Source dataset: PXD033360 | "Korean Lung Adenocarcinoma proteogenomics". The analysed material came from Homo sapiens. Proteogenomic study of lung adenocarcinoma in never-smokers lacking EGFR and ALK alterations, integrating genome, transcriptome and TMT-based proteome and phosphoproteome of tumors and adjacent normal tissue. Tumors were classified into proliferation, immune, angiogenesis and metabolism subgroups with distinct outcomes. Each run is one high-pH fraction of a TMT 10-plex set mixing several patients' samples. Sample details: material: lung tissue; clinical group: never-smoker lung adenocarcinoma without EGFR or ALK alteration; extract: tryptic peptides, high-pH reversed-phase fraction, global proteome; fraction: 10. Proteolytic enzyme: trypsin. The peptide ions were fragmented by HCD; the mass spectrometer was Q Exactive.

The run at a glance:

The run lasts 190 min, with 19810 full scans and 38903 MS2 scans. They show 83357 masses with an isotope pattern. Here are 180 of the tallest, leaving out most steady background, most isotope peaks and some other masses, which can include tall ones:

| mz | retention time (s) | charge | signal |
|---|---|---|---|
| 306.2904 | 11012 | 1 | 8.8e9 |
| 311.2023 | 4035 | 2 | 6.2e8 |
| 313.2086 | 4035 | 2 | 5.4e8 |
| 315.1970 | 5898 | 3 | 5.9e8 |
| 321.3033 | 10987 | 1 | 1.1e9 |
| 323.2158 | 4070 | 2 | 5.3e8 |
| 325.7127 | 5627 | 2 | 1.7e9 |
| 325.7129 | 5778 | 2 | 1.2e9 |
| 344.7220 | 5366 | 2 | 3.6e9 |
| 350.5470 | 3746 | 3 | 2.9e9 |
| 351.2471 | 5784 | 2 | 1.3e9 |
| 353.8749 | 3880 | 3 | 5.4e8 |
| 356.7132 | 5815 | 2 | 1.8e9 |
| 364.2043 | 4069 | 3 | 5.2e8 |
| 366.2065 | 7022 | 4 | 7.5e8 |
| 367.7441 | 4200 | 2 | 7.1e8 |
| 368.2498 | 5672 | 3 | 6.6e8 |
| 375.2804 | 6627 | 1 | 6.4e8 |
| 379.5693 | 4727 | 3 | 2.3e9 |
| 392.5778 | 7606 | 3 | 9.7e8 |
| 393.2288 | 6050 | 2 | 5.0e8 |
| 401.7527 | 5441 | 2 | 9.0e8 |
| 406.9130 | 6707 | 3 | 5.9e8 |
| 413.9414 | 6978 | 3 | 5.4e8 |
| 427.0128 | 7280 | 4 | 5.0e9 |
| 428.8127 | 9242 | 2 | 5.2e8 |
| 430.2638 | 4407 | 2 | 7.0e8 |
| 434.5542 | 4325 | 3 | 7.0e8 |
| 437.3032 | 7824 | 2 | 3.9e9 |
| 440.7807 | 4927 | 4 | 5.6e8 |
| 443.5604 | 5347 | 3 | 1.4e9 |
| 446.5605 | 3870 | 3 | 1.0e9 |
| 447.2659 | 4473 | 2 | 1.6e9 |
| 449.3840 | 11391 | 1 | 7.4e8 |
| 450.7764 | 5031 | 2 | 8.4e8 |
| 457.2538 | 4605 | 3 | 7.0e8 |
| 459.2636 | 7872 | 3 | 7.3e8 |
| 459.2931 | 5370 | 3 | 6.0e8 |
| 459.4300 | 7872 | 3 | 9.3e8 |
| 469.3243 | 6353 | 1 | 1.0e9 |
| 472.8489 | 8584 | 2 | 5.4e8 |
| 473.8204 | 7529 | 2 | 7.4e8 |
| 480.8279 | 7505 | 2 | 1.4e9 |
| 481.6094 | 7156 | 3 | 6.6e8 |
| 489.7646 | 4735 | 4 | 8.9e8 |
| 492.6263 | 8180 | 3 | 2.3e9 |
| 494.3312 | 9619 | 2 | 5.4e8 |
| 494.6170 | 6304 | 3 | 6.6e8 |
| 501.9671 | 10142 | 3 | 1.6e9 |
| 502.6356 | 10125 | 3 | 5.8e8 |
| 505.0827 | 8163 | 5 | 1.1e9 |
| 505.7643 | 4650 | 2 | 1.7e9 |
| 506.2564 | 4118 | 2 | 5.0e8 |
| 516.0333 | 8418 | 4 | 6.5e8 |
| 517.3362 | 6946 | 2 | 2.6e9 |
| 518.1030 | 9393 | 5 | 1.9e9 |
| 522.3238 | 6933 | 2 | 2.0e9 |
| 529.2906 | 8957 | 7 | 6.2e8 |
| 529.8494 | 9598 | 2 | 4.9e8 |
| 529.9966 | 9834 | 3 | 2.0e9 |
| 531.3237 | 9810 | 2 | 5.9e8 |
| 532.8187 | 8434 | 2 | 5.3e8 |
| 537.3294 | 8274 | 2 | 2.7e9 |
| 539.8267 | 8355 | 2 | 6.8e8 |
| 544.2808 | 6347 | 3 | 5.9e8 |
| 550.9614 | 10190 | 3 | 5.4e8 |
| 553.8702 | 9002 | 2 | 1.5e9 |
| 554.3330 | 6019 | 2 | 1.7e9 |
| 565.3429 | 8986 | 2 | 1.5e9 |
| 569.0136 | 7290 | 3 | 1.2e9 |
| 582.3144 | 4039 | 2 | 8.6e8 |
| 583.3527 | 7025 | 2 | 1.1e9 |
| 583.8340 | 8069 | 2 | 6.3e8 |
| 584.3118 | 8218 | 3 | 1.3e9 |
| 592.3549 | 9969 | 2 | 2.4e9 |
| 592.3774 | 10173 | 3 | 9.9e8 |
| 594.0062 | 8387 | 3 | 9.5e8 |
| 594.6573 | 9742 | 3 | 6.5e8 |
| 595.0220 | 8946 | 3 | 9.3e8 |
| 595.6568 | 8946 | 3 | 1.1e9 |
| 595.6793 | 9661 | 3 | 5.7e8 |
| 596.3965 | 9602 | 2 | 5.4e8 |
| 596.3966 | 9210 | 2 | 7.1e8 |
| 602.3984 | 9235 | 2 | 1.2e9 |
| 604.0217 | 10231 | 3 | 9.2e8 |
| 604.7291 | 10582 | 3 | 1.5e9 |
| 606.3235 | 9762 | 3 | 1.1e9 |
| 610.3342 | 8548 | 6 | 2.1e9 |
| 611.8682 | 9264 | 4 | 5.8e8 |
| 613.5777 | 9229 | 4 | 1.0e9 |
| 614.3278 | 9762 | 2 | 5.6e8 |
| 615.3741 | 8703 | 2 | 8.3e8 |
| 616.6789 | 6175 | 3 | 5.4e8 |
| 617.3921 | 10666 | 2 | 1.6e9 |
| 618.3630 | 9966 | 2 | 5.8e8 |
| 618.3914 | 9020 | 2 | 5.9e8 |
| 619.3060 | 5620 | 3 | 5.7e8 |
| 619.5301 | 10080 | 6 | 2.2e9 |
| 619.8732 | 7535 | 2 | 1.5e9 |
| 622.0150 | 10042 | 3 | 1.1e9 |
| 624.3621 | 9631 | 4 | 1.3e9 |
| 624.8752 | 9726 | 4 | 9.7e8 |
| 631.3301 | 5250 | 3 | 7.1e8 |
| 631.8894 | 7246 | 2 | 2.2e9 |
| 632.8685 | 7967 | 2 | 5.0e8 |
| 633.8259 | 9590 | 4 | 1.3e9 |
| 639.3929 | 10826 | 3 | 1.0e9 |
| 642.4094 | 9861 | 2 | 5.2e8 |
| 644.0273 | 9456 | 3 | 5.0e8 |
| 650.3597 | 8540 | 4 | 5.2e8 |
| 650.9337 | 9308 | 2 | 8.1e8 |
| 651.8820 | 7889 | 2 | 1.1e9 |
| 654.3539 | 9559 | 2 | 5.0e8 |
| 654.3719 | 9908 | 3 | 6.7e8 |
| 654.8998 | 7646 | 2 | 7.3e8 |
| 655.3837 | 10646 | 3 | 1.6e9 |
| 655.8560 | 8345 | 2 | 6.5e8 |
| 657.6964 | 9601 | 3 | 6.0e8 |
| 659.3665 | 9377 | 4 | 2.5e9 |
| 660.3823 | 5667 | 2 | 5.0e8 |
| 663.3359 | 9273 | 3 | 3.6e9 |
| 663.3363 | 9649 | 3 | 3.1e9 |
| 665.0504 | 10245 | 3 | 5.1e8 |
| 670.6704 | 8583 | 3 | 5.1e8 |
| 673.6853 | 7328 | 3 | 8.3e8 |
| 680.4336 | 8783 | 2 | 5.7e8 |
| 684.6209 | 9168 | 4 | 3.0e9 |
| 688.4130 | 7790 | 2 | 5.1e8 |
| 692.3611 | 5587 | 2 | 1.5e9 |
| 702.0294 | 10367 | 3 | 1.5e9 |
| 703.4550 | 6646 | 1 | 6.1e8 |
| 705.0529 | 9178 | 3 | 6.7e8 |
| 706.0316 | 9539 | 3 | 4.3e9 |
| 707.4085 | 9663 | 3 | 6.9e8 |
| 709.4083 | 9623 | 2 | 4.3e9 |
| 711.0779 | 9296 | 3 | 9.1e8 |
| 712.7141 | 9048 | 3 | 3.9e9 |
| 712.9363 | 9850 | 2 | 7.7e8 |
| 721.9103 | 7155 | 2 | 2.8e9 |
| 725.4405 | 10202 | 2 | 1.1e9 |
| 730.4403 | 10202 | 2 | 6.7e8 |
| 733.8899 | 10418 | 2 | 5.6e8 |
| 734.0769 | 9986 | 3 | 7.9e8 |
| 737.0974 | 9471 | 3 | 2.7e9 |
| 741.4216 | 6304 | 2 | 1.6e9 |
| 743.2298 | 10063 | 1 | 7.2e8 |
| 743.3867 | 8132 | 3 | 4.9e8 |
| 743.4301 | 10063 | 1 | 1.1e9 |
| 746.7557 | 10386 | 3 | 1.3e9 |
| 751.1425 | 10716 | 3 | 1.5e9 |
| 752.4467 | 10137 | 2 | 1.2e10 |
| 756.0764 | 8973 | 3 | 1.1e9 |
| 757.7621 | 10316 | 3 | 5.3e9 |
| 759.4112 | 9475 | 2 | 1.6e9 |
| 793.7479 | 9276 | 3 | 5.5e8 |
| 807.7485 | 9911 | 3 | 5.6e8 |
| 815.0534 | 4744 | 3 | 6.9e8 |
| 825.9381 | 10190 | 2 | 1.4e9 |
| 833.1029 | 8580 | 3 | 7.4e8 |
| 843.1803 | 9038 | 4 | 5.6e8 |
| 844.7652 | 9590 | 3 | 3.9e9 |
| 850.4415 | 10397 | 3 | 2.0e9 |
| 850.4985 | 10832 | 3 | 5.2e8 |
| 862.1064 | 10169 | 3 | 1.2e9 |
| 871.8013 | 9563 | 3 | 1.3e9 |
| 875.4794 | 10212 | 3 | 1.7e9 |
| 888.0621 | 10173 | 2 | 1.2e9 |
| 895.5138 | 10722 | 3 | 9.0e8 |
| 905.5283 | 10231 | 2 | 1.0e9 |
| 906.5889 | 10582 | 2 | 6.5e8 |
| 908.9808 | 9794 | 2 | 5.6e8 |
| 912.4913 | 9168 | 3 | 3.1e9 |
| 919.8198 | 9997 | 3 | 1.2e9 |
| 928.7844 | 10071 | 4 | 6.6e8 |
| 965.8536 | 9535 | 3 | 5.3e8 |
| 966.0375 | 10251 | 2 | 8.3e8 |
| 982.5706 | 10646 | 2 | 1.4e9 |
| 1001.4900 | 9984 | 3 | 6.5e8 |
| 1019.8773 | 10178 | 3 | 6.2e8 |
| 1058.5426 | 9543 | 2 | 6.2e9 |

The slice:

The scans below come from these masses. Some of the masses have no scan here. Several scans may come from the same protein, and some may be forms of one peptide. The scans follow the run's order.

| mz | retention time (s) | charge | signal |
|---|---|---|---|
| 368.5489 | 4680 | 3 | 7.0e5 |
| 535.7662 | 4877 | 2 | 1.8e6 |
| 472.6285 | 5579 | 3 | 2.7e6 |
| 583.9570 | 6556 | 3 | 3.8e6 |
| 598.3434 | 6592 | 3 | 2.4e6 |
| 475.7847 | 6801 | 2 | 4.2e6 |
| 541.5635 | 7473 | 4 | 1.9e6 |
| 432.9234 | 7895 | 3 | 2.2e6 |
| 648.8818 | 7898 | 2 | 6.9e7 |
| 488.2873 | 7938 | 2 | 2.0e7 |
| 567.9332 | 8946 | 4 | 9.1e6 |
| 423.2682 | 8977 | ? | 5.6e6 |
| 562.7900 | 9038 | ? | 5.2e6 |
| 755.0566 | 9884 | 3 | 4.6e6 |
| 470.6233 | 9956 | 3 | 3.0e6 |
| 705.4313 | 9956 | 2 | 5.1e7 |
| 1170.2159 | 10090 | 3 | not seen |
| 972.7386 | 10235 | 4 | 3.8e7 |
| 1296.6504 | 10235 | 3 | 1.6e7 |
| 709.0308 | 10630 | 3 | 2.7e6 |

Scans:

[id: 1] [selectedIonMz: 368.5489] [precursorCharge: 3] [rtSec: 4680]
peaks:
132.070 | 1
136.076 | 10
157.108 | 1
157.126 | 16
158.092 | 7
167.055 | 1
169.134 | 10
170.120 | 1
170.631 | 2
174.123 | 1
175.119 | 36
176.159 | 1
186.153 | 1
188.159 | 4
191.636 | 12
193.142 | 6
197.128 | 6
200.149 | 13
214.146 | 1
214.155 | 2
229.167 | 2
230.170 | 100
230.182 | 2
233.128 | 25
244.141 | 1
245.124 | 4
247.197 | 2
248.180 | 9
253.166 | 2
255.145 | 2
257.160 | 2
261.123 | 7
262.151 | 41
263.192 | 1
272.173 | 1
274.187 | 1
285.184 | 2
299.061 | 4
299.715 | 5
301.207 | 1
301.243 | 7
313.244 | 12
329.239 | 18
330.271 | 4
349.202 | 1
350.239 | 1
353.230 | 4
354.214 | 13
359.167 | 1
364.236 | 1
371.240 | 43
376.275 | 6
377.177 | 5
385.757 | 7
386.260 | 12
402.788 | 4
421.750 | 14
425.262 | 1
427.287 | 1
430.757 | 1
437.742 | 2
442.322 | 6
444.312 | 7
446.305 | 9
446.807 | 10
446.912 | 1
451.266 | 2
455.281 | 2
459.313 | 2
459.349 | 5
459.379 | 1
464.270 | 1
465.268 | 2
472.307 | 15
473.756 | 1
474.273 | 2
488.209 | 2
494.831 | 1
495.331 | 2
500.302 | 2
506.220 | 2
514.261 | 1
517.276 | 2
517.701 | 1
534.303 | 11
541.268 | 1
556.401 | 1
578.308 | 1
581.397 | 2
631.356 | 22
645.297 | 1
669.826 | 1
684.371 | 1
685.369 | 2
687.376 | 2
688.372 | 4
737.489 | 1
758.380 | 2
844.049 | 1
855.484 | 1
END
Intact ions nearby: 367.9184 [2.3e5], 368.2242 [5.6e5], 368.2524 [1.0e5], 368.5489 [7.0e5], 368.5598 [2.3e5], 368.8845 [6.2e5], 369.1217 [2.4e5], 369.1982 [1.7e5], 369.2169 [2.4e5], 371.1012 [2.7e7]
Explained peaks:
175.119	y1 +R
262.151	y2 +S
377.177	y3 +D
506.220	y4 +E
329.239	b1 +[+229.1629]-V
442.322	b2 +L
299.715	b3++ +R
364.236	b4++ +E
421.750	b5++ +D
465.268	b6++ +S
157.108	y1-H2O
158.092	y1-NH3
244.141	y2-H2O
245.124	y2-NH3
359.167	y3-H2O
488.209	y4-H2O
645.297	y5-NH3
758.380	y6-NH3
581.397	b3-NH3
301.243	a1
514.261	int(LRED)
230.170	cleaved tag
Best candidate: [+229.1629]-VLREDSR
Confidence in the match: confident, 99%
Competing matches: none in contention
Protein: Complement C4-B (C4B, P0C0L5) (or a close relative)

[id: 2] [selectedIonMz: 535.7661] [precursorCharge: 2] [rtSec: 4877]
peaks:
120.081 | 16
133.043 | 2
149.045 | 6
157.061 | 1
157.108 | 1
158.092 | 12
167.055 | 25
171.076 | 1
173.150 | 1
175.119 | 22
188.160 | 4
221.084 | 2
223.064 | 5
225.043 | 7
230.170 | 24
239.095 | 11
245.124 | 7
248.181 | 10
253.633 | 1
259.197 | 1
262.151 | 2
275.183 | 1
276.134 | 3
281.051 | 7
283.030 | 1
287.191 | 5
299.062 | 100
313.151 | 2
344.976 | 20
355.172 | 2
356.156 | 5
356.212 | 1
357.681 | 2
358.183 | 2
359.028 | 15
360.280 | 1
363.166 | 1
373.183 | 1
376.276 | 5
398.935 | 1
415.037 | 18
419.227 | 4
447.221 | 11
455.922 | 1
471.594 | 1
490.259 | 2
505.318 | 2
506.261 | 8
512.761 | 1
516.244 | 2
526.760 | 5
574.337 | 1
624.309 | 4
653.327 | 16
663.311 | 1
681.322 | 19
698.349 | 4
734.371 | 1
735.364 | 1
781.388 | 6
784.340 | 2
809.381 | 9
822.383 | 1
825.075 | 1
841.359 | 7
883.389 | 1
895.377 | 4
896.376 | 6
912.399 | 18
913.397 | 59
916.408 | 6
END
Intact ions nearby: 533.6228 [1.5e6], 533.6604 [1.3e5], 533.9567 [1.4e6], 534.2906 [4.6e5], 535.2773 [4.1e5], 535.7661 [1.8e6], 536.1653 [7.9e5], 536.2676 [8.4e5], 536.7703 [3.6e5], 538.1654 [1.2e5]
Explained peaks:
175.119	y1 +R
262.151	y2 +S
624.309	y5 +SFQ
784.340	y6 +C[+57.0215]
287.191	b1 +[+229.1629]-G
447.221	b2 +C[+57.0215]
681.322	b4 +SF
809.381	b5 +Q
157.108	y1-H2O
158.092	y1-NH3
245.124	y2-NH3
373.183	y3-NH3
516.244	b3-H2O
663.311	b4-H2O
259.197	a1
419.227	a2
506.261	a3
653.327	a4
781.388	a5
526.760	parent-H2O++
363.166	int(SFQ)
120.081	immonium F
133.043	immonium C(cam)
230.170	cleaved tag
Best candidate: [+229.1629]-GC[+57.0215]SFQSR
Confidence in the match: confident, 99%
Competing matches: none in contention
Protein: Protein FAM83E (FAM83E, Q2M2I3)

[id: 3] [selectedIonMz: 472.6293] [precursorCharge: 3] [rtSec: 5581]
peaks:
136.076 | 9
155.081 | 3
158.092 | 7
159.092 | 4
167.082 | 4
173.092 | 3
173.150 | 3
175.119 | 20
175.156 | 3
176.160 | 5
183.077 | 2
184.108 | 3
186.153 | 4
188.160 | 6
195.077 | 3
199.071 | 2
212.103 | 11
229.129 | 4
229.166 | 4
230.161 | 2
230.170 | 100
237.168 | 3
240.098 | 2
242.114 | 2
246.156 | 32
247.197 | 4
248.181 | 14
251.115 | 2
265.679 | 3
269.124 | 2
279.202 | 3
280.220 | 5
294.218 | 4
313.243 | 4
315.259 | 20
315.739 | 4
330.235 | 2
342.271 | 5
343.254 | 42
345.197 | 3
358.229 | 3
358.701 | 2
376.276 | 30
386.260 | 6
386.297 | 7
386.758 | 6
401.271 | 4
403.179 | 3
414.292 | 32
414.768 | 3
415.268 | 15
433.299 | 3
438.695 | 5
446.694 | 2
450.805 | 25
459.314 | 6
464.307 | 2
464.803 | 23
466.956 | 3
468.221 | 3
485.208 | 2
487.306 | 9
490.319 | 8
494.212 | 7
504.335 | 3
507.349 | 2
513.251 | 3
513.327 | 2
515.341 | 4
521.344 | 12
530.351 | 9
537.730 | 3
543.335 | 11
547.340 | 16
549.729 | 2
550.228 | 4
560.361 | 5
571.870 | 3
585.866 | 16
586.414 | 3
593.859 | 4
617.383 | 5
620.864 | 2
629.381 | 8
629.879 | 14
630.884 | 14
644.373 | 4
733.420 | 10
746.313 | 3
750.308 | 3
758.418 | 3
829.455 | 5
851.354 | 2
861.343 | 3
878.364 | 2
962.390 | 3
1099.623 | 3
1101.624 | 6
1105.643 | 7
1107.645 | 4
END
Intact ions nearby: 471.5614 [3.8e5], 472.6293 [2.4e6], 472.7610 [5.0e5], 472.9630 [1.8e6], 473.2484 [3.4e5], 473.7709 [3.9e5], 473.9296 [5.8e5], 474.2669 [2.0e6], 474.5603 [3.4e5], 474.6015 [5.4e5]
Explained peaks:
175.119	y1 +R
246.156	y2 +A
644.373	y6
758.418	y7 +N
829.455	y8 +A
294.218	b1++ +[+229.1629]-K[+229.1629]
386.758	b3++ +AN
415.268	b4++ +G
464.803	b5++ +V
521.344	b6++ +L
585.866	b7++ +E
158.092	y1-NH3
229.129	y2-NH3
466.956	parent-NH3+++
230.170	cleaved tag
Best candidate: [+229.1629]-K[+229.1629]ANGVLEAR
Confidence in the match: confident, 99%
Competing matches: none in contention
Protein: Choline transporter-like protein 2 (SLC44A2, Q8IWA5)

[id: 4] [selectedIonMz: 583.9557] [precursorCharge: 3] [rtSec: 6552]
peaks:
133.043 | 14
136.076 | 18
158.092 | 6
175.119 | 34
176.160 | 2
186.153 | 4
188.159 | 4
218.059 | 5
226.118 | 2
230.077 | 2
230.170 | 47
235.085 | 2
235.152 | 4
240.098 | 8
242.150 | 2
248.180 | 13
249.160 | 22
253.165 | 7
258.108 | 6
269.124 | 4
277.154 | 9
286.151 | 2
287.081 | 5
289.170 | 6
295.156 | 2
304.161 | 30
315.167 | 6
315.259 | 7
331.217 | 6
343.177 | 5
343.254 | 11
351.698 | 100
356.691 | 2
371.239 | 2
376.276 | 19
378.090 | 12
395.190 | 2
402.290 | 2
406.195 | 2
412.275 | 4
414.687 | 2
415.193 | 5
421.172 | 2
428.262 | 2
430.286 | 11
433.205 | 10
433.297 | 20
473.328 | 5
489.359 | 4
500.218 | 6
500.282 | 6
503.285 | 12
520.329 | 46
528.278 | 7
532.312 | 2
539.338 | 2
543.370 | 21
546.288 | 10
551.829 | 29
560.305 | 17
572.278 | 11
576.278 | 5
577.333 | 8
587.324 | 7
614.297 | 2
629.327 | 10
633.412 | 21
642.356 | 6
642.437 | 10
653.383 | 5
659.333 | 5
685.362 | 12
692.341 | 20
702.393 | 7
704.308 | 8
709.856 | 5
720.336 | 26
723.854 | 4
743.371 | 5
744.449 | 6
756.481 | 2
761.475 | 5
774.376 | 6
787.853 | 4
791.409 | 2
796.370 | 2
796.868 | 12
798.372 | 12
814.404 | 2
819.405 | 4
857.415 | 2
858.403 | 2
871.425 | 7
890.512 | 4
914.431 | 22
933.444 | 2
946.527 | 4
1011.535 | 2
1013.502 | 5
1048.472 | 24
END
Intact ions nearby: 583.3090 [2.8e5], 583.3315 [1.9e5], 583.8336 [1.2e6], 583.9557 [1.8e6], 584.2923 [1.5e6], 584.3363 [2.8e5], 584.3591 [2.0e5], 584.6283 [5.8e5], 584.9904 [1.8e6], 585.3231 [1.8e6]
Explained peaks:
175.119	y1 +R
304.161	y2 +E
433.205	y3 +E
295.156	y4++ +R
702.393	y5 +L
351.698	y5++
704.308	y12++
343.254	b1 +[+229.1629]-L
503.285	b2 +C[+57.0215]
560.305	b3 +G
720.336	b4 +C[+57.0215]
819.405	b5 +V
933.444	b7 +GG
1048.472	b8 +D
659.333	b10++ +LR
723.854	b11++ +E
158.092	y1-NH3
286.151	y2-H2O
415.193	y3-H2O
572.278	y4-NH3
685.362	y5-NH3
857.415	y7-NH3
914.431	y8-NH3
1013.502	y9-NH3
315.259	a1
532.312	a3
692.341	a4
791.409	a5
230.077	int(GGD)
378.090	int(C[+57.0215]GC[+57.0215])
528.278	int(LREE)
133.043	immonium C(cam)
230.170	cleaved tag
Best candidate: [+229.1629]-LC[+57.0215]GC[+57.0215]VGGDLREER
Confidence in the match: confident, 99%
Competing matches: none in contention
Protein: Malonate--CoA ligase ACSF3, mitochondrial (ACSF3, Q4G176)

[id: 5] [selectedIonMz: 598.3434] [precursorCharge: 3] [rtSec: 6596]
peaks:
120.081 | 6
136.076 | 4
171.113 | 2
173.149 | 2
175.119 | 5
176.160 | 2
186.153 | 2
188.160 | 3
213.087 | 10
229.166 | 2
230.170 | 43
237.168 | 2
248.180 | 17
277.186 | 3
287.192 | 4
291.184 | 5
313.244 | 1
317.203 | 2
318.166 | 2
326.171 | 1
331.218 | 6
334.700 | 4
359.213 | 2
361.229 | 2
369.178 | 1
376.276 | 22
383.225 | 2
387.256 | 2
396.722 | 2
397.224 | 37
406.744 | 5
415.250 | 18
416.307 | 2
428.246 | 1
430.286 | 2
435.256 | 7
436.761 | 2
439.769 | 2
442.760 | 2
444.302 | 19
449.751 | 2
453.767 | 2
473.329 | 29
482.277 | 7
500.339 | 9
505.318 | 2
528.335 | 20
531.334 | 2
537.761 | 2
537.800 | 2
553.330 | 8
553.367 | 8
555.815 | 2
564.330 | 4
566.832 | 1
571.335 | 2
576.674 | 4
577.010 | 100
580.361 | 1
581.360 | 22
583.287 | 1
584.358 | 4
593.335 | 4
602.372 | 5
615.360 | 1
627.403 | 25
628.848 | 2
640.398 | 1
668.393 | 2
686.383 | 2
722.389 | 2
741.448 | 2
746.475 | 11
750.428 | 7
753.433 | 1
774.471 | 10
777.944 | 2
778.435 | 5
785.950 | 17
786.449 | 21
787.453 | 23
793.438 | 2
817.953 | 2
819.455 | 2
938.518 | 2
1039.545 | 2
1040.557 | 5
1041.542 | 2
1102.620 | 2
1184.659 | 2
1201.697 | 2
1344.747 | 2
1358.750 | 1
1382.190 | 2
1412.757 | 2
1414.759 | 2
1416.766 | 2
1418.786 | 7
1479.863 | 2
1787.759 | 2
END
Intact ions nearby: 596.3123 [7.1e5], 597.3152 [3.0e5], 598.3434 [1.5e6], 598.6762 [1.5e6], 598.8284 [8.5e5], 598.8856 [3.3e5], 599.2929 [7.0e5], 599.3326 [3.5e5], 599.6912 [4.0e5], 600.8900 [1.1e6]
Explained peaks:
376.276	y1 +K[+229.1629]
473.329	y2 +P
237.168	y2++
602.372	y3 +E
436.761	y5++ +NR
287.192	b1 +[+229.1629]-G
415.250	b2 +Q
528.335	b3 +I
627.403	b4 +V
774.471	b5 +F
584.358	y3-H2O
741.448	y4-NH3
428.246	y5-NH3++
1102.620	y7-CH4SO
1201.697	y8-CH4SO
387.256	a2
500.339	a3
746.475	a5
577.010	parent-CH4SO+++
120.081	immonium F
230.170	cleaved tag
Best candidate: [+229.1629]-GQIVFM[+15.9949]NREPK[+229.1629]
Confidence in the match: confident, 99%
Competing matches: none in contention
Protein: Complement C4-B (C4B, P0C0L5) (or a close relative)

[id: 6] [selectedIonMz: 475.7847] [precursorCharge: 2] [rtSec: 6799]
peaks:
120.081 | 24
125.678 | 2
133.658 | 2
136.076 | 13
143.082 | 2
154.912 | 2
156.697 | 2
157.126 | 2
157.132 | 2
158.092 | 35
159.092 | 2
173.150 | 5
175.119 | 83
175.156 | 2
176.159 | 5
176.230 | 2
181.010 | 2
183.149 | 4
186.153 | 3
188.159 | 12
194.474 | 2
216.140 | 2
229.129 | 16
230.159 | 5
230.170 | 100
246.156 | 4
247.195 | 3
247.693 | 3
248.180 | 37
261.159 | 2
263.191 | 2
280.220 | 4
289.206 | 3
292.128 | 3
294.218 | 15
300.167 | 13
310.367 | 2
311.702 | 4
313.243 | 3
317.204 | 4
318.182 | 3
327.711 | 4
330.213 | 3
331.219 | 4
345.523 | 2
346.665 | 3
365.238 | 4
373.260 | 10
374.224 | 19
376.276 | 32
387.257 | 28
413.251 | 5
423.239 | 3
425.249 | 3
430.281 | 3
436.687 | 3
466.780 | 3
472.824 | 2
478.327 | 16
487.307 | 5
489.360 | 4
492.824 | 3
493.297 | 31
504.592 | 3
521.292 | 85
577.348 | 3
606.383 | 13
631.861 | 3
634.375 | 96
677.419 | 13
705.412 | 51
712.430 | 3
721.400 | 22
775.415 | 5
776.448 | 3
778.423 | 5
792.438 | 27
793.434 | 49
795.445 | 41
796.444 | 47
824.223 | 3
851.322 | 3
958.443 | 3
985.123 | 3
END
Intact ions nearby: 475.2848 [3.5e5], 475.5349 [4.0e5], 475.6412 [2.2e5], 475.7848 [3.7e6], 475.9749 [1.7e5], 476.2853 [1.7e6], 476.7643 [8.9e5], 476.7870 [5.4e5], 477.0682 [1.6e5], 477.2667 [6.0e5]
Explained peaks:
175.119	y1 +R
246.156	y2 +A
430.281	y4 +LA
577.348	y5 +F
317.204	b1 +[+229.1629]-S
374.224	b2 +G
521.292	b3 +F
634.375	b4 +L
705.412	b5 +A
776.448	b6 +A
158.092	y1-NH3
229.129	y2-NH3
300.167	y3-NH3
413.251	y4-NH3
289.206	a1
493.297	a3
606.383	a4
677.419	a5
466.780	parent-H2O++
143.082	int(AA)
261.159	int(FL)
318.182	int(GFL)
120.081	immonium F
230.170	cleaved tag
Best candidate: [+229.1629]-SGFLAAR
Confidence in the match: confident, 99%
Competing matches: none in contention
Protein: Nucleolar protein 6 (NOL6, Q9H6R4)

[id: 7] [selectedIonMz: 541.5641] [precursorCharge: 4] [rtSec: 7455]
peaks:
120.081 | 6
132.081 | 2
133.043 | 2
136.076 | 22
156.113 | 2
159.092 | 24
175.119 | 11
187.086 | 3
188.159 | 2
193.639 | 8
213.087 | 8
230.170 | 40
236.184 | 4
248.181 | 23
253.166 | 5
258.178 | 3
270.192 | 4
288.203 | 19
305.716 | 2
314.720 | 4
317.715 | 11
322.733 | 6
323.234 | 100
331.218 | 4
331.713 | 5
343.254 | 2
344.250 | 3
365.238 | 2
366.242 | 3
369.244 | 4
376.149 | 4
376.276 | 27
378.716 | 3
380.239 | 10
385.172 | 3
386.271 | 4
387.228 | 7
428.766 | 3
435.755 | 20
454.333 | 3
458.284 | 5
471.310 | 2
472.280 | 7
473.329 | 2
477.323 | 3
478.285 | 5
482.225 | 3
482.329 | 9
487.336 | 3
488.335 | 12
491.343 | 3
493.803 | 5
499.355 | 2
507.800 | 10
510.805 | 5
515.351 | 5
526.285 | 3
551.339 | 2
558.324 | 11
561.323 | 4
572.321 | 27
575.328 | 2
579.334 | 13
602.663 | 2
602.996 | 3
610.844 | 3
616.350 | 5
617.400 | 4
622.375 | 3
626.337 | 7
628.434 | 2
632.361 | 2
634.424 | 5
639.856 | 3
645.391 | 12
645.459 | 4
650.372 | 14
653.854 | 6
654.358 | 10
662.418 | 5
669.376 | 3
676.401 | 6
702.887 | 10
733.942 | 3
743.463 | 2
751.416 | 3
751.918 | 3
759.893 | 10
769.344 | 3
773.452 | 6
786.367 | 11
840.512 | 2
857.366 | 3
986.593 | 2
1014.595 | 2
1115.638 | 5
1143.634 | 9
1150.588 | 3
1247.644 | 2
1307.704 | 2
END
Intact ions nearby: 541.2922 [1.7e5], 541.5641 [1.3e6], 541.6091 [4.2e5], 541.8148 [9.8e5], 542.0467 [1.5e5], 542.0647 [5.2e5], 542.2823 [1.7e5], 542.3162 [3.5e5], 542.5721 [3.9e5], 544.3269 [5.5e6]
Explained peaks:
376.276	y1 +K[+229.1629]
645.459	y3 +LR
323.234	y3++
510.805	y6++ +YPD
575.328	y7++ +E
610.844	y8++ +A
1307.704	y9 +S
654.358	y9++
702.887	y10++ +P
751.416	y11++ +P
386.271	b1 +[+229.1629]-R
193.639	b1++
499.355	b2 +L
662.418	b3 +Y
331.713	b3++
380.239	b4++ +P
428.766	b5++ +P
472.280	b6++ +S
1014.595	b7 +A
507.800	b7++
1143.634	b8 +E
572.321	b8++
653.854	b9++ +Y
759.893	b11++ +PD
515.351	y2-NH3
258.178	y2-NH3++
628.434	y3-NH3
314.720	y3-NH3++
743.463	y4-NH3
840.512	y5-NH3
482.329	b2-NH3
645.391	b3-NH3
634.424	a3
986.593	a7
1115.638	a8
213.087	int(PD)
270.192	int(LR)
376.149	int(YPD)
385.172	int(PSAE)
482.225	int(PPSAE)
136.076	immonium Y
230.170	cleaved tag
751.918	y11++ M+1
Best candidate: [+229.1629]-RLYPPSAEYPDLRK[+229.1629]
Confidence in the match: confident, 99%
Competing matches: none in contention
Protein: Creatine kinase U-type, mitochondrial (CKMT1A, P12532)

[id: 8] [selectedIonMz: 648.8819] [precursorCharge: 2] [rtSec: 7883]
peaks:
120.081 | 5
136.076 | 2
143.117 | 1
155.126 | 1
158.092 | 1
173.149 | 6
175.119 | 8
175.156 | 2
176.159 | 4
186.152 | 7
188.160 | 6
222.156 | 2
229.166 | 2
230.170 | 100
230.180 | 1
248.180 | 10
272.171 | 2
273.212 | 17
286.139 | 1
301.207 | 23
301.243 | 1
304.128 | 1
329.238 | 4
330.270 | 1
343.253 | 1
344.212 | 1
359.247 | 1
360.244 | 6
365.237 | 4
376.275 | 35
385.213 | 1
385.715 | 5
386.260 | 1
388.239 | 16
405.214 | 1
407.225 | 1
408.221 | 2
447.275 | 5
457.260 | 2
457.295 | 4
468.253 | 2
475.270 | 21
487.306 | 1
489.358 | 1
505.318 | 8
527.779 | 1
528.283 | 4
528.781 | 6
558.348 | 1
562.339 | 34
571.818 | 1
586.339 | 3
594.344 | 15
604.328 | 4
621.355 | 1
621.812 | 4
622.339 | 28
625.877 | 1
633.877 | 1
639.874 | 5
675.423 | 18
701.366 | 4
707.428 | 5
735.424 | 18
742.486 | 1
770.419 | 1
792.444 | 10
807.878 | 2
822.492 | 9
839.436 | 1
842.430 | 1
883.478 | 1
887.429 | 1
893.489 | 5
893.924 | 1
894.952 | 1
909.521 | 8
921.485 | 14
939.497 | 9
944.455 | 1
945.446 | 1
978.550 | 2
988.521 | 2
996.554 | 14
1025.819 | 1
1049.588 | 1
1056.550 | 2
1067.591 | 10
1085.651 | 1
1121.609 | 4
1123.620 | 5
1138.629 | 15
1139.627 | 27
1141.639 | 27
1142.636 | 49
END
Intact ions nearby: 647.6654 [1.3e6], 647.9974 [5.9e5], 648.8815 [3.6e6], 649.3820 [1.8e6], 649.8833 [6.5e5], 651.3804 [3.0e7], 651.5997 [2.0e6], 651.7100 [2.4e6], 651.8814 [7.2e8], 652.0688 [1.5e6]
Explained peaks:
376.275	y1 +K[+229.1629]
505.318	y2 +E
562.339	y3 +G
675.423	y4 +L
822.492	y5 +F
909.521	y6 +S
996.554	y7 +S
301.207	b1 +[+229.1629]-A
388.239	b2 +S
475.270	b3 +S
622.339	b4 +F
735.424	b5 +L
792.444	b6 +G
921.485	b7 +E
359.247	y1-NH3
487.306	y2-H2O
978.550	y7-H2O
457.260	b3-H2O
604.328	b4-H2O
273.212	a1
360.244	a2
447.275	a3
594.344	a4
707.428	a5
893.489	a7
639.874	parent-H2O++
405.214	int(SFLG)
120.081	immonium F
230.170	cleaved tag
Best candidate: [+229.1629]-ASSFLGEK[+229.1629]
Confidence in the match: confident, 99%
Competing matches: none in contention
Protein: Complement C4-B (C4B, P0C0L5)

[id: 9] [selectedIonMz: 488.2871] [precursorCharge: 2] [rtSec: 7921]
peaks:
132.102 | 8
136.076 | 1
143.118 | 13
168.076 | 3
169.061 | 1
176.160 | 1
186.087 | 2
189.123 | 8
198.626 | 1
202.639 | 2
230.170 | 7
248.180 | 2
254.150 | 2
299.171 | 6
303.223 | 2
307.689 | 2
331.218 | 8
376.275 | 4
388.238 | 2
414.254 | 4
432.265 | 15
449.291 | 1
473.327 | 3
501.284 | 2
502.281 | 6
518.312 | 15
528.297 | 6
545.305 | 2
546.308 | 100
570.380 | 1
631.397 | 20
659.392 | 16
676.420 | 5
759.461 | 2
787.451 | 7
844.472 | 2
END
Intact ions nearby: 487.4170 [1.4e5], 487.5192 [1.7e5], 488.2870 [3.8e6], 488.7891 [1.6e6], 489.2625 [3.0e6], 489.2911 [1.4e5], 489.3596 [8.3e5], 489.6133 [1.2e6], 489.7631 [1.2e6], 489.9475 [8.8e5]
Explained peaks:
132.102	y1 +I
189.123	y2 +G
331.218	b1 +[+229.1629]-T
432.265	b2 +T
546.308	b3 +N
659.392	b4 +I
787.451	b5 +Q
844.472	b6 +G
299.171	y3-H2O
414.254	b2-H2O
528.297	b3-H2O
303.223	a1
518.312	a3
631.397	a4
759.461	a5
186.087	int(QG)
230.170	cleaved tag
Best candidate: [+229.1629]-TTNIQGI
Confidence in the match: confident, 99%
Competing matches: none in contention
Protein: Complement C4-B (C4B, P0C0L5) (or a close relative)

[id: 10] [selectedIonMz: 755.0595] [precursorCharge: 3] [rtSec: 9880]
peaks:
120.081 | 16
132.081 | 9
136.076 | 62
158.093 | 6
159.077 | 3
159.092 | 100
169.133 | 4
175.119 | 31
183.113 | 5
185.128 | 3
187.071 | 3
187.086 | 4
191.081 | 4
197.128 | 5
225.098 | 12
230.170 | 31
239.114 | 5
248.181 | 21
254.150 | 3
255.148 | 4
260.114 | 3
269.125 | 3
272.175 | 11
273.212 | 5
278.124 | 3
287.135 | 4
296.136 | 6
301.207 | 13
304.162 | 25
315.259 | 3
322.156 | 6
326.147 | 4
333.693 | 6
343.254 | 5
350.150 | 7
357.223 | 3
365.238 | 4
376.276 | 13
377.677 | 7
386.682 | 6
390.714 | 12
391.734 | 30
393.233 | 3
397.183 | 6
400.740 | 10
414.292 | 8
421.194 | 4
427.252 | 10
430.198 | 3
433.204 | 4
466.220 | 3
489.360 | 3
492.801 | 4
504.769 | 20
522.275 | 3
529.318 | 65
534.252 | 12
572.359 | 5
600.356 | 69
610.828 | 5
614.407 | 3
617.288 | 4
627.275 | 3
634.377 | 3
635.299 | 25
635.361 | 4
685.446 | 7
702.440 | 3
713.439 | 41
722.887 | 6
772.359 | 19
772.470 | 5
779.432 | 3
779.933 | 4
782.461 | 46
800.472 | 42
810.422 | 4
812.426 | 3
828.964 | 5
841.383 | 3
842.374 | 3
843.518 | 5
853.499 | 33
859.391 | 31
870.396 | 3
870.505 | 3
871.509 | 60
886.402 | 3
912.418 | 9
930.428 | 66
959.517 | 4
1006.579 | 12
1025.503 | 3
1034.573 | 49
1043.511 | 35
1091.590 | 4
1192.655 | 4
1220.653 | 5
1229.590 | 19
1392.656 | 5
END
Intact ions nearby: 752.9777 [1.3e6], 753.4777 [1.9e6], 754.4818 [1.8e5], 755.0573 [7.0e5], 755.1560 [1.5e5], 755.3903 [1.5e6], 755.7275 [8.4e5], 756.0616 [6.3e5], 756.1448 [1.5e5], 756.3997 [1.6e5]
Explained peaks:
175.119	y1 +R
304.162	y2 +E
433.204	y3 +E
534.252	y4 +T
635.299	y5 +T
772.359	y6 +H
386.682	y6++
859.391	y7 +S
430.198	y7++
930.428	y8 +A
1043.511	y9 +I
1229.590	y10 +W
1392.656	y11 +Y
301.207	b1 +[+229.1629]-A
414.292	b2 +L
529.318	b3 +D
600.356	b4 +A
713.439	b5 +L
800.472	b6 +S
871.509	b7 +A
1034.573	b8 +Y
1220.653	b9 +W
158.093	y1-NH3
287.135	y2-NH3
617.288	y5-H2O
377.677	y6-H2O++
841.383	y7-H2O
421.194	y7-H2O++
912.418	y8-H2O
1025.503	y9-H2O
782.461	b6-H2O
853.499	b7-H2O
273.212	a1
572.359	a4
685.446	a5
843.518	a7
1006.579	a8
1192.655	a9
159.077	int(SA)
185.128	int(AL)
187.071	int(DA)
225.098	int(SH)
239.114	int(HT)
278.124	int(ASH-H2O)
296.136	int(ASH)
322.156	int(YW-CO)
326.147	int(SHT)
350.150	int(YW)
397.183	int(ASHT)
136.076	immonium Y
159.092	immonium W
230.170	cleaved tag
Best candidate: [+229.1629]-ALDALSAYWIASHTTEER
Confidence in the match: confident, 99%
Competing matches: none in contention
Protein: Complement C4-B (C4B, P0C0L5) (or a close relative)

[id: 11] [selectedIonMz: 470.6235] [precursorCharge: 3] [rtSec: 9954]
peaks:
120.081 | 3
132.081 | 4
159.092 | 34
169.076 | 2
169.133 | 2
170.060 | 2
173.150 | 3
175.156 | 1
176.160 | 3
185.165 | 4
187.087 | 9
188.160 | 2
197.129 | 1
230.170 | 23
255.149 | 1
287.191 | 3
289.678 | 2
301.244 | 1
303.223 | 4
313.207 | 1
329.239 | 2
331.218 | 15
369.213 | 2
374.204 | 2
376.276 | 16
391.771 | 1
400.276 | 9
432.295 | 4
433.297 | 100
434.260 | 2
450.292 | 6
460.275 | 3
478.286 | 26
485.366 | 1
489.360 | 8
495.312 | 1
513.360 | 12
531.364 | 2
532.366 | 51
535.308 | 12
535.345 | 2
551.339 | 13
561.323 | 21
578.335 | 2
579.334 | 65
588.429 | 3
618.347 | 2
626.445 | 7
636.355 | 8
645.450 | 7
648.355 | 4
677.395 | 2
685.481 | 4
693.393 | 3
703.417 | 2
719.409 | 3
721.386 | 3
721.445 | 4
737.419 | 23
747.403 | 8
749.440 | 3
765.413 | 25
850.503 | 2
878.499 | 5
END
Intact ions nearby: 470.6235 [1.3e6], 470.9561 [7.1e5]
Explained peaks:
376.276	y1 +K[+229.1629]
433.297	y2 +G
532.366	y3 +V
645.450	y4 +L
331.218	b1 +[+229.1629]-T
478.286	b2 +F
579.334	b3 +T
765.413	b4 +W
878.499	b5 +L
460.275	b2-H2O
561.323	b3-H2O
747.403	b4-H2O
303.223	a1
450.292	a2
551.339	a3
737.419	a4
850.503	a5
120.081	immonium F
159.092	immonium W
230.170	cleaved tag
Best candidate: [+229.1629]-TFTWLVGK[+229.1629]
Confidence in the match: confident, 99%
Competing matches: none in contention
Protein: Unconventional myosin-Ic (MYO1C, O00159)

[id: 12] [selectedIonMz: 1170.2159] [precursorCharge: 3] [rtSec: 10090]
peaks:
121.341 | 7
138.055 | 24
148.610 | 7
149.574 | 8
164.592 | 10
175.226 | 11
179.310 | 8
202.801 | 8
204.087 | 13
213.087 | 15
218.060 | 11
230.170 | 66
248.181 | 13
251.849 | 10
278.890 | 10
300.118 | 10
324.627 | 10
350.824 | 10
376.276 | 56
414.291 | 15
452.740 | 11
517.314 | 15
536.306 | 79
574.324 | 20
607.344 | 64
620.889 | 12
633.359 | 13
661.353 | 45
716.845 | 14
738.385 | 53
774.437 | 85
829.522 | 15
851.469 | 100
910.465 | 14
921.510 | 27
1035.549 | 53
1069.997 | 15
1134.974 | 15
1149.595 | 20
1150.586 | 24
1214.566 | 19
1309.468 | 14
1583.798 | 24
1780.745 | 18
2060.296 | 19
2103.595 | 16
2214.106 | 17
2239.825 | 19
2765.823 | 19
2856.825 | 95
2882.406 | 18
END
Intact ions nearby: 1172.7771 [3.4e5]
Explained peaks:
376.276	y1 +K[+229.1629]
536.306	y2 +C[+57.0215]
607.344	y3 +A
738.385	y4 +M
851.469	y5 +L
1583.798	y13
414.291	b2 +[+229.1629]-IA
574.324	b3 +C[+57.0215]
661.353	b4 +S
774.437	b5 +L
921.510	b6 +F
1035.549	b7 +N
1149.595	b9 +GG
633.359	a4
213.087	int(PD)
218.060	int(C[+57.0215]G)
300.118	int(PDS)
230.170	cleaved tag
Best candidate: [+229.1629]-IAC[+57.0215]SLFNGGPDSC[+57.0215]GC[+57.0215]VTSGGTESILMAC[+57.0215]K[+229.1629] picked at isotope +1
Confidence in the match: probable, 85%
Competing matches: none in contention
Protein: Sphingosine-1-phosphate lyase 1 (SGPL1, O95470)

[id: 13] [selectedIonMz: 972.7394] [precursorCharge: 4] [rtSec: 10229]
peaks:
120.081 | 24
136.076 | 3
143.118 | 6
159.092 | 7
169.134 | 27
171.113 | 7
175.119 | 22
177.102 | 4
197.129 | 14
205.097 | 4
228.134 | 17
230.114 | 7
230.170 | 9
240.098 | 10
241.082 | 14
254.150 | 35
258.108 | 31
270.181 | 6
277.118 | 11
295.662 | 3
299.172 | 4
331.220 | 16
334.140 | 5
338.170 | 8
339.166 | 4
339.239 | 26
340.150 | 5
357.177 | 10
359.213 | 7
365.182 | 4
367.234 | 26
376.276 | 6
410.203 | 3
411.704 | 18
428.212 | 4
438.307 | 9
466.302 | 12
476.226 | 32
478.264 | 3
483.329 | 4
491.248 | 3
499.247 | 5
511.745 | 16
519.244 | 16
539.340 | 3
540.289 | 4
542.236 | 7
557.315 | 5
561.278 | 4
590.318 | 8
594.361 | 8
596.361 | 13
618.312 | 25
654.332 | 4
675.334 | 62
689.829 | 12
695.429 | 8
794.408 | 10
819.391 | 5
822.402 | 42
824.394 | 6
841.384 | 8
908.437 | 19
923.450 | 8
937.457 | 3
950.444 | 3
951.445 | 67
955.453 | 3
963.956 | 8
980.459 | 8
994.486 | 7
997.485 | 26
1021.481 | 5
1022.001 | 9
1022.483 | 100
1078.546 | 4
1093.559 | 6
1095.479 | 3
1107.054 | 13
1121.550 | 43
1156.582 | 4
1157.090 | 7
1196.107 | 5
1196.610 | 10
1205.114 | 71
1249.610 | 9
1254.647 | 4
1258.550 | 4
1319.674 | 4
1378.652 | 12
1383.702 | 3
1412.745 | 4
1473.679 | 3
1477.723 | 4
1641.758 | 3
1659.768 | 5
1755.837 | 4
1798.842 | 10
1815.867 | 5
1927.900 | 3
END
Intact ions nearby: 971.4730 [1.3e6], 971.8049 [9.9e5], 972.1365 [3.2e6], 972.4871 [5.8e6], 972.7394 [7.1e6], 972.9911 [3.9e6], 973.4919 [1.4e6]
Explained peaks:
175.119	y1 +R
331.220	y2 +R
557.315	y4 +PE
997.485	y7 +YYN
499.247	y7++
824.394	y13++
1815.867	y15 +PA
908.437	y15++
1022.001	y17++ +VQ
1078.546	y18++ +L
1107.054	y19++ +G
1156.582	y20++ +V
1205.114	y21++ +P
1254.647	y22++ +V
359.213	b1 +[+229.1629]-E
519.244	b2 +C[+57.0215]
618.312	b3 +V
675.334	b4 +G
822.402	b5 +F
951.445	b6 +E
1022.483	b7 +A
1121.550	b8 +V
1249.610	b9 +Q
1378.652	b10 +E
1477.723	b11 +V
540.289	y4-NH3
654.332	y5-NH3
980.459	y7-NH3
1095.479	y8-NH3
1258.550	y9-NH3
1798.842	y15-NH3
963.956	y16-NH3++
1196.107	y21-H2O++
1196.610	y21-NH3++
491.248	a2
590.318	a3
794.408	a5
923.450	a6
994.486	a7
1093.559	a8
143.118	int(AV-CO)
169.134	int(VP-CO)
171.113	int(AV)
177.102	int(GF-CO)
197.129	int(VP)
205.097	int(GF)
228.134	int(VQ)
230.114	int(ASA)
240.098	int(QE-H2O)
254.150	int(PVG)
258.108	int(QE)
270.181	int(VGL)
277.118	int(FE)
299.172	int(AVQ)
334.140	int(GFE)
339.166	int(VQE-H2O)
357.177	int(VQE)
367.234	int(PVGL)
428.212	int(EAVQ)
466.302	int(PVGLV)
594.361	int(PVGLVQ)
120.081	immonium F
136.076	immonium Y
230.170	cleaved tag
1157.090	y20++ M+1
Best candidate: [+229.1629]-EC[+57.0215]VGFEAVQEVPVGLVQPASATLYDYYNPERR picked at isotope +2
Confidence in the match: confident, 99%
Competing matches: none in contention
Protein: Complement C4-B (C4B, P0C0L5) (or a close relative)

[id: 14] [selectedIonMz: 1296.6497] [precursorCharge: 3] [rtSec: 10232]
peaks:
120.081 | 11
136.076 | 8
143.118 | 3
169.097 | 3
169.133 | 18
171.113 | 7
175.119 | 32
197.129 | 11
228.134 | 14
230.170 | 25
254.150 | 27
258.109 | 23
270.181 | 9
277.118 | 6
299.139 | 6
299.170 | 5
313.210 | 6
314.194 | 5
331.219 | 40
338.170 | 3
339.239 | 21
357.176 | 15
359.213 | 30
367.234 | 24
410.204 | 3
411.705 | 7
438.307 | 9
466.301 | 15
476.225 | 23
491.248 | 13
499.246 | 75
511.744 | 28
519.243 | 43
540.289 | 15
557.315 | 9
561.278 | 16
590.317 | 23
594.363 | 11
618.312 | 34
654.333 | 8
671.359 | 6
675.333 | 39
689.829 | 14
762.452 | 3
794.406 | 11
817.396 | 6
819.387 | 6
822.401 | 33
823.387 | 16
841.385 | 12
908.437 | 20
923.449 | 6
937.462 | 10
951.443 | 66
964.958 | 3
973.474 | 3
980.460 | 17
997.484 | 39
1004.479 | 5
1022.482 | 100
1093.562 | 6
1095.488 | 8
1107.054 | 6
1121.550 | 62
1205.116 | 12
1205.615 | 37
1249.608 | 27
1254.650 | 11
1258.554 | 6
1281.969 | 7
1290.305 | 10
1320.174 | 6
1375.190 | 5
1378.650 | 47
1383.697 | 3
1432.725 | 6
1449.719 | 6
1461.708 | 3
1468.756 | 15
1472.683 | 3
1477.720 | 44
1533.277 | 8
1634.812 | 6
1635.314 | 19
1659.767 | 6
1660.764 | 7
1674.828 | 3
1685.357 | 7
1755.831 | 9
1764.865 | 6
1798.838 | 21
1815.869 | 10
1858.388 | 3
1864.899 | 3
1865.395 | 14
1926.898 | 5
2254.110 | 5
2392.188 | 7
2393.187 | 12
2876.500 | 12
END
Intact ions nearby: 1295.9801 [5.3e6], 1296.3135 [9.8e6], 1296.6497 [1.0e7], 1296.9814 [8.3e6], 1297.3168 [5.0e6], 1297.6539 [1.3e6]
Explained peaks:
175.119	y1 +R
331.219	y2 +R
557.315	y4 +PE
671.359	y5 +N
997.484	y7 +YY
499.246	y7++
1815.869	y15
908.437	y15++
1107.054	y19++
1205.116	y21++ +PV
1254.650	y22++ +V
1432.725	y25++ +VQE
1634.812	y29++
359.213	b1 +[+229.1629]-E
519.243	b2 +C[+57.0215]
618.312	b3 +V
675.333	b4 +G
822.401	b5 +F
951.443	b6 +E
1022.482	b7 +A
1121.550	b8 +V
1249.608	b9 +Q
1378.650	b10 +E
1477.720	b11 +V
313.210	y2-H2O
314.194	y2-NH3
540.289	y4-NH3
654.333	y5-NH3
817.396	y6-NH3
980.460	y7-NH3
1095.488	y8-NH3
1258.554	y9-NH3
1472.683	y11-NH3
1798.838	y15-NH3
1926.898	y16-NH3
2392.188	y21-NH3
1004.479	b7-H2O
491.248	a2
590.317	a3
794.406	a5
923.449	a6
1093.562	a8
1449.719	a11
1290.305	parent-NH3+++
143.118	int(AV-CO)
169.097	int(PA)
169.133	int(VP-CO)
171.113	int(AV)
197.129	int(VP)
228.134	int(VQ)
254.150	int(PVG)
258.109	int(QE)
270.181	int(VGL)
277.118	int(FE)
299.170	int(AVQ)
357.176	int(VQE)
367.234	int(PVGL)
466.301	int(PVGLV)
594.363	int(PVGLVQ)
120.081	immonium F
136.076	immonium Y
230.170	cleaved tag
1205.615	y21++ M+1
1635.314	y29++ M+1
2393.187	y21-NH3 M+1
Best candidate: [+229.1629]-EC[+57.0215]VGFEAVQEVPVGLVQPASATLYDYYNPERR picked at isotope +2
Confidence in the match: confident, 99%
Competing matches: none in contention
Protein: Complement C4-B (C4B, P0C0L5) (or a close relative)

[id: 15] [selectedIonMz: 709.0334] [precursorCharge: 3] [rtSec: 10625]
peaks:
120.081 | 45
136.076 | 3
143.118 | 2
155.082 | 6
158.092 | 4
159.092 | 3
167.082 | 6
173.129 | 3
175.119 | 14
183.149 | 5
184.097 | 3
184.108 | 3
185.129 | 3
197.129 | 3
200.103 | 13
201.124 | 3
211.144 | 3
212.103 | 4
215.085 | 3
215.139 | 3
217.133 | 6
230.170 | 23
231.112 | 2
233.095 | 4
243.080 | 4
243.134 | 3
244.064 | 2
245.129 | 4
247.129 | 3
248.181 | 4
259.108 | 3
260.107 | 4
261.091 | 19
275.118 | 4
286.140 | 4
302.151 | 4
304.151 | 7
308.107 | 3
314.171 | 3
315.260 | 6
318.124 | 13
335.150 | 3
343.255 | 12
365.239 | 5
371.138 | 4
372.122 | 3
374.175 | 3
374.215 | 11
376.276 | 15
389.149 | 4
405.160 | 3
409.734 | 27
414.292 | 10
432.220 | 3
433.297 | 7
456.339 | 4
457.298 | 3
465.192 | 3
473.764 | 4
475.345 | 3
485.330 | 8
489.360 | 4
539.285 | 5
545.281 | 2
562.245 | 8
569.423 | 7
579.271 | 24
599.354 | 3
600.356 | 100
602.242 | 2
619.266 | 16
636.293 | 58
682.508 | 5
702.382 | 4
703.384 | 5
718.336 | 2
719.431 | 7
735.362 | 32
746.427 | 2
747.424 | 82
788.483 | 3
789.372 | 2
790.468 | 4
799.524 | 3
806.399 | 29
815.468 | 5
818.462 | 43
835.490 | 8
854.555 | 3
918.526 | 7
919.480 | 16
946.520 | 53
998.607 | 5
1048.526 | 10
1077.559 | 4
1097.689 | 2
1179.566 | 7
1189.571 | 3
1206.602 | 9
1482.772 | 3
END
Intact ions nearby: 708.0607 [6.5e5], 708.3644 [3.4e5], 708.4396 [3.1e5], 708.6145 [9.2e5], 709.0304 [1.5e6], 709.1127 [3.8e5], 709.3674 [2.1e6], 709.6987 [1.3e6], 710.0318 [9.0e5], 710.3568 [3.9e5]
Explained peaks:
175.119	y1 +R
335.150	y2 +C[+57.0215]
579.271	y4 +PF
636.293	y5 +G
735.362	y6 +V
806.399	y7 +A
919.480	y8 +L
1048.526	y9 +E
1179.566	y10 +M
343.255	b1 +[+229.1629]-L
414.292	b2 +A
485.330	b3 +A
600.356	b4 +D
747.424	b5 +F
818.462	b6 +A
946.520	b7 +Q
1077.559	b8 +M
1206.602	b9 +E
158.092	y1-NH3
318.124	y2-NH3
465.192	y3-NH3
562.245	y4-NH3
619.266	y5-NH3
718.336	y6-NH3
789.372	y7-NH3
1189.571	b9-NH3
315.260	a1
719.431	a5
790.468	a6
918.526	a7
155.082	int(GP)
185.129	int(LA)
200.103	int(AQ)
215.139	int(EL-CO)
217.133	int(PF-CO)
233.095	int(ME-CO)
243.080	int(ME-H2O)
243.134	int(EL)
245.129	int(PF)
260.107	int(QM)
261.091	int(ME)
302.151	int(GPF)
308.107	int(FC[+57.0215])
314.171	int(ELA)
371.138	int(QME-H2O)
374.175	int(MEL)
389.149	int(QME)
405.160	int(PFC[+57.0215])
120.081	immonium F
230.170	cleaved tag
Best candidate: [+229.1629]-LAADFAQMELAVGPFC[+57.0215]R
Confidence in the match: confident, 99%
Competing matches: none in contention
Protein: Conserved oligomeric Golgi complex subunit 5 (COG5, Q9UP83)

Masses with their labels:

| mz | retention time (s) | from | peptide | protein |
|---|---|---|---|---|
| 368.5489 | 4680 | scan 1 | [+229.1629]-VLREDSR | C4B (or a close relative) |
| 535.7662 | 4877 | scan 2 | [+229.1629]-GC[+57.0215]SFQSR | FAM83E |
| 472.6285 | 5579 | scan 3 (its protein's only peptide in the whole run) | [+229.1629]-K[+229.1629]ANGVLEAR | SLC44A2 (rests on one peptide) |
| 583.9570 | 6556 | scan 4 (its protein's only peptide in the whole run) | [+229.1629]-LC[+57.0215]GC[+57.0215]VGGDLREER | ACSF3 (rests on one peptide) |
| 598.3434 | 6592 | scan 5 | [+229.1629]-GQIVFM[+15.9949]NREPK[+229.1629] | C4B (or a close relative) |
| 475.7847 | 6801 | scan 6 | [+229.1629]-SGFLAAR | NOL6 |
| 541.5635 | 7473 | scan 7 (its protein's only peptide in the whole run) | [+229.1629]-RLYPPSAEYPDLRK[+229.1629] | CKMT1A (rests on one peptide) |
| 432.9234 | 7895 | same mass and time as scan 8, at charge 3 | [+229.1629]-ASSFLGEK[+229.1629] | C4B |
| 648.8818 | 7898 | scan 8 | [+229.1629]-ASSFLGEK[+229.1629] | C4B |
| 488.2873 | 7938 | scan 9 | [+229.1629]-TTNIQGI | C4B (or a close relative) |
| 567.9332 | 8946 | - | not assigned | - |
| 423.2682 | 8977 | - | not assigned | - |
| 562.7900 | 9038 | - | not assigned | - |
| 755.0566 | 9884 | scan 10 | [+229.1629]-ALDALSAYWIASHTTEER | C4B (or a close relative) |
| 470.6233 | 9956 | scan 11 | [+229.1629]-TFTWLVGK[+229.1629] | MYO1C |
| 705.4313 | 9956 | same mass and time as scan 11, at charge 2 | [+229.1629]-TFTWLVGK[+229.1629] | MYO1C |
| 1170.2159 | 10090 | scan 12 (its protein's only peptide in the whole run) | [+229.1629]-IAC[+57.0215]SLFNGGPDSC[+57.0215]GC[+57.0215]VTSGGTESILMAC[+57.0215]K[+229.1629] picked at isotope +1 | SGPL1 (rests on one peptide) |
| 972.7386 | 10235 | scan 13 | [+229.1629]-EC[+57.0215]VGFEAVQEVPVGLVQPASATLYDYYNPERR picked at isotope +2 | C4B (or a close relative) |
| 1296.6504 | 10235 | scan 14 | [+229.1629]-EC[+57.0215]VGFEAVQEVPVGLVQPASATLYDYYNPERR picked at isotope +2 | C4B (or a close relative) |
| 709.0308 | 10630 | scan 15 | [+229.1629]-LAADFAQMELAVGPFC[+57.0215]R | COG5 |

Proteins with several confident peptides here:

- Scans 1, 5, 8, 9, 10, 13 and 14: 6 peptides of Complement C4-B (C4B, P0C0L5). These scans cover residues 124-130, 513-523, 1175-1182, 1308-1325, 1534-1565 and 1631-1637 of its 1744 residues. 5 of the peptides could also come from a close relative.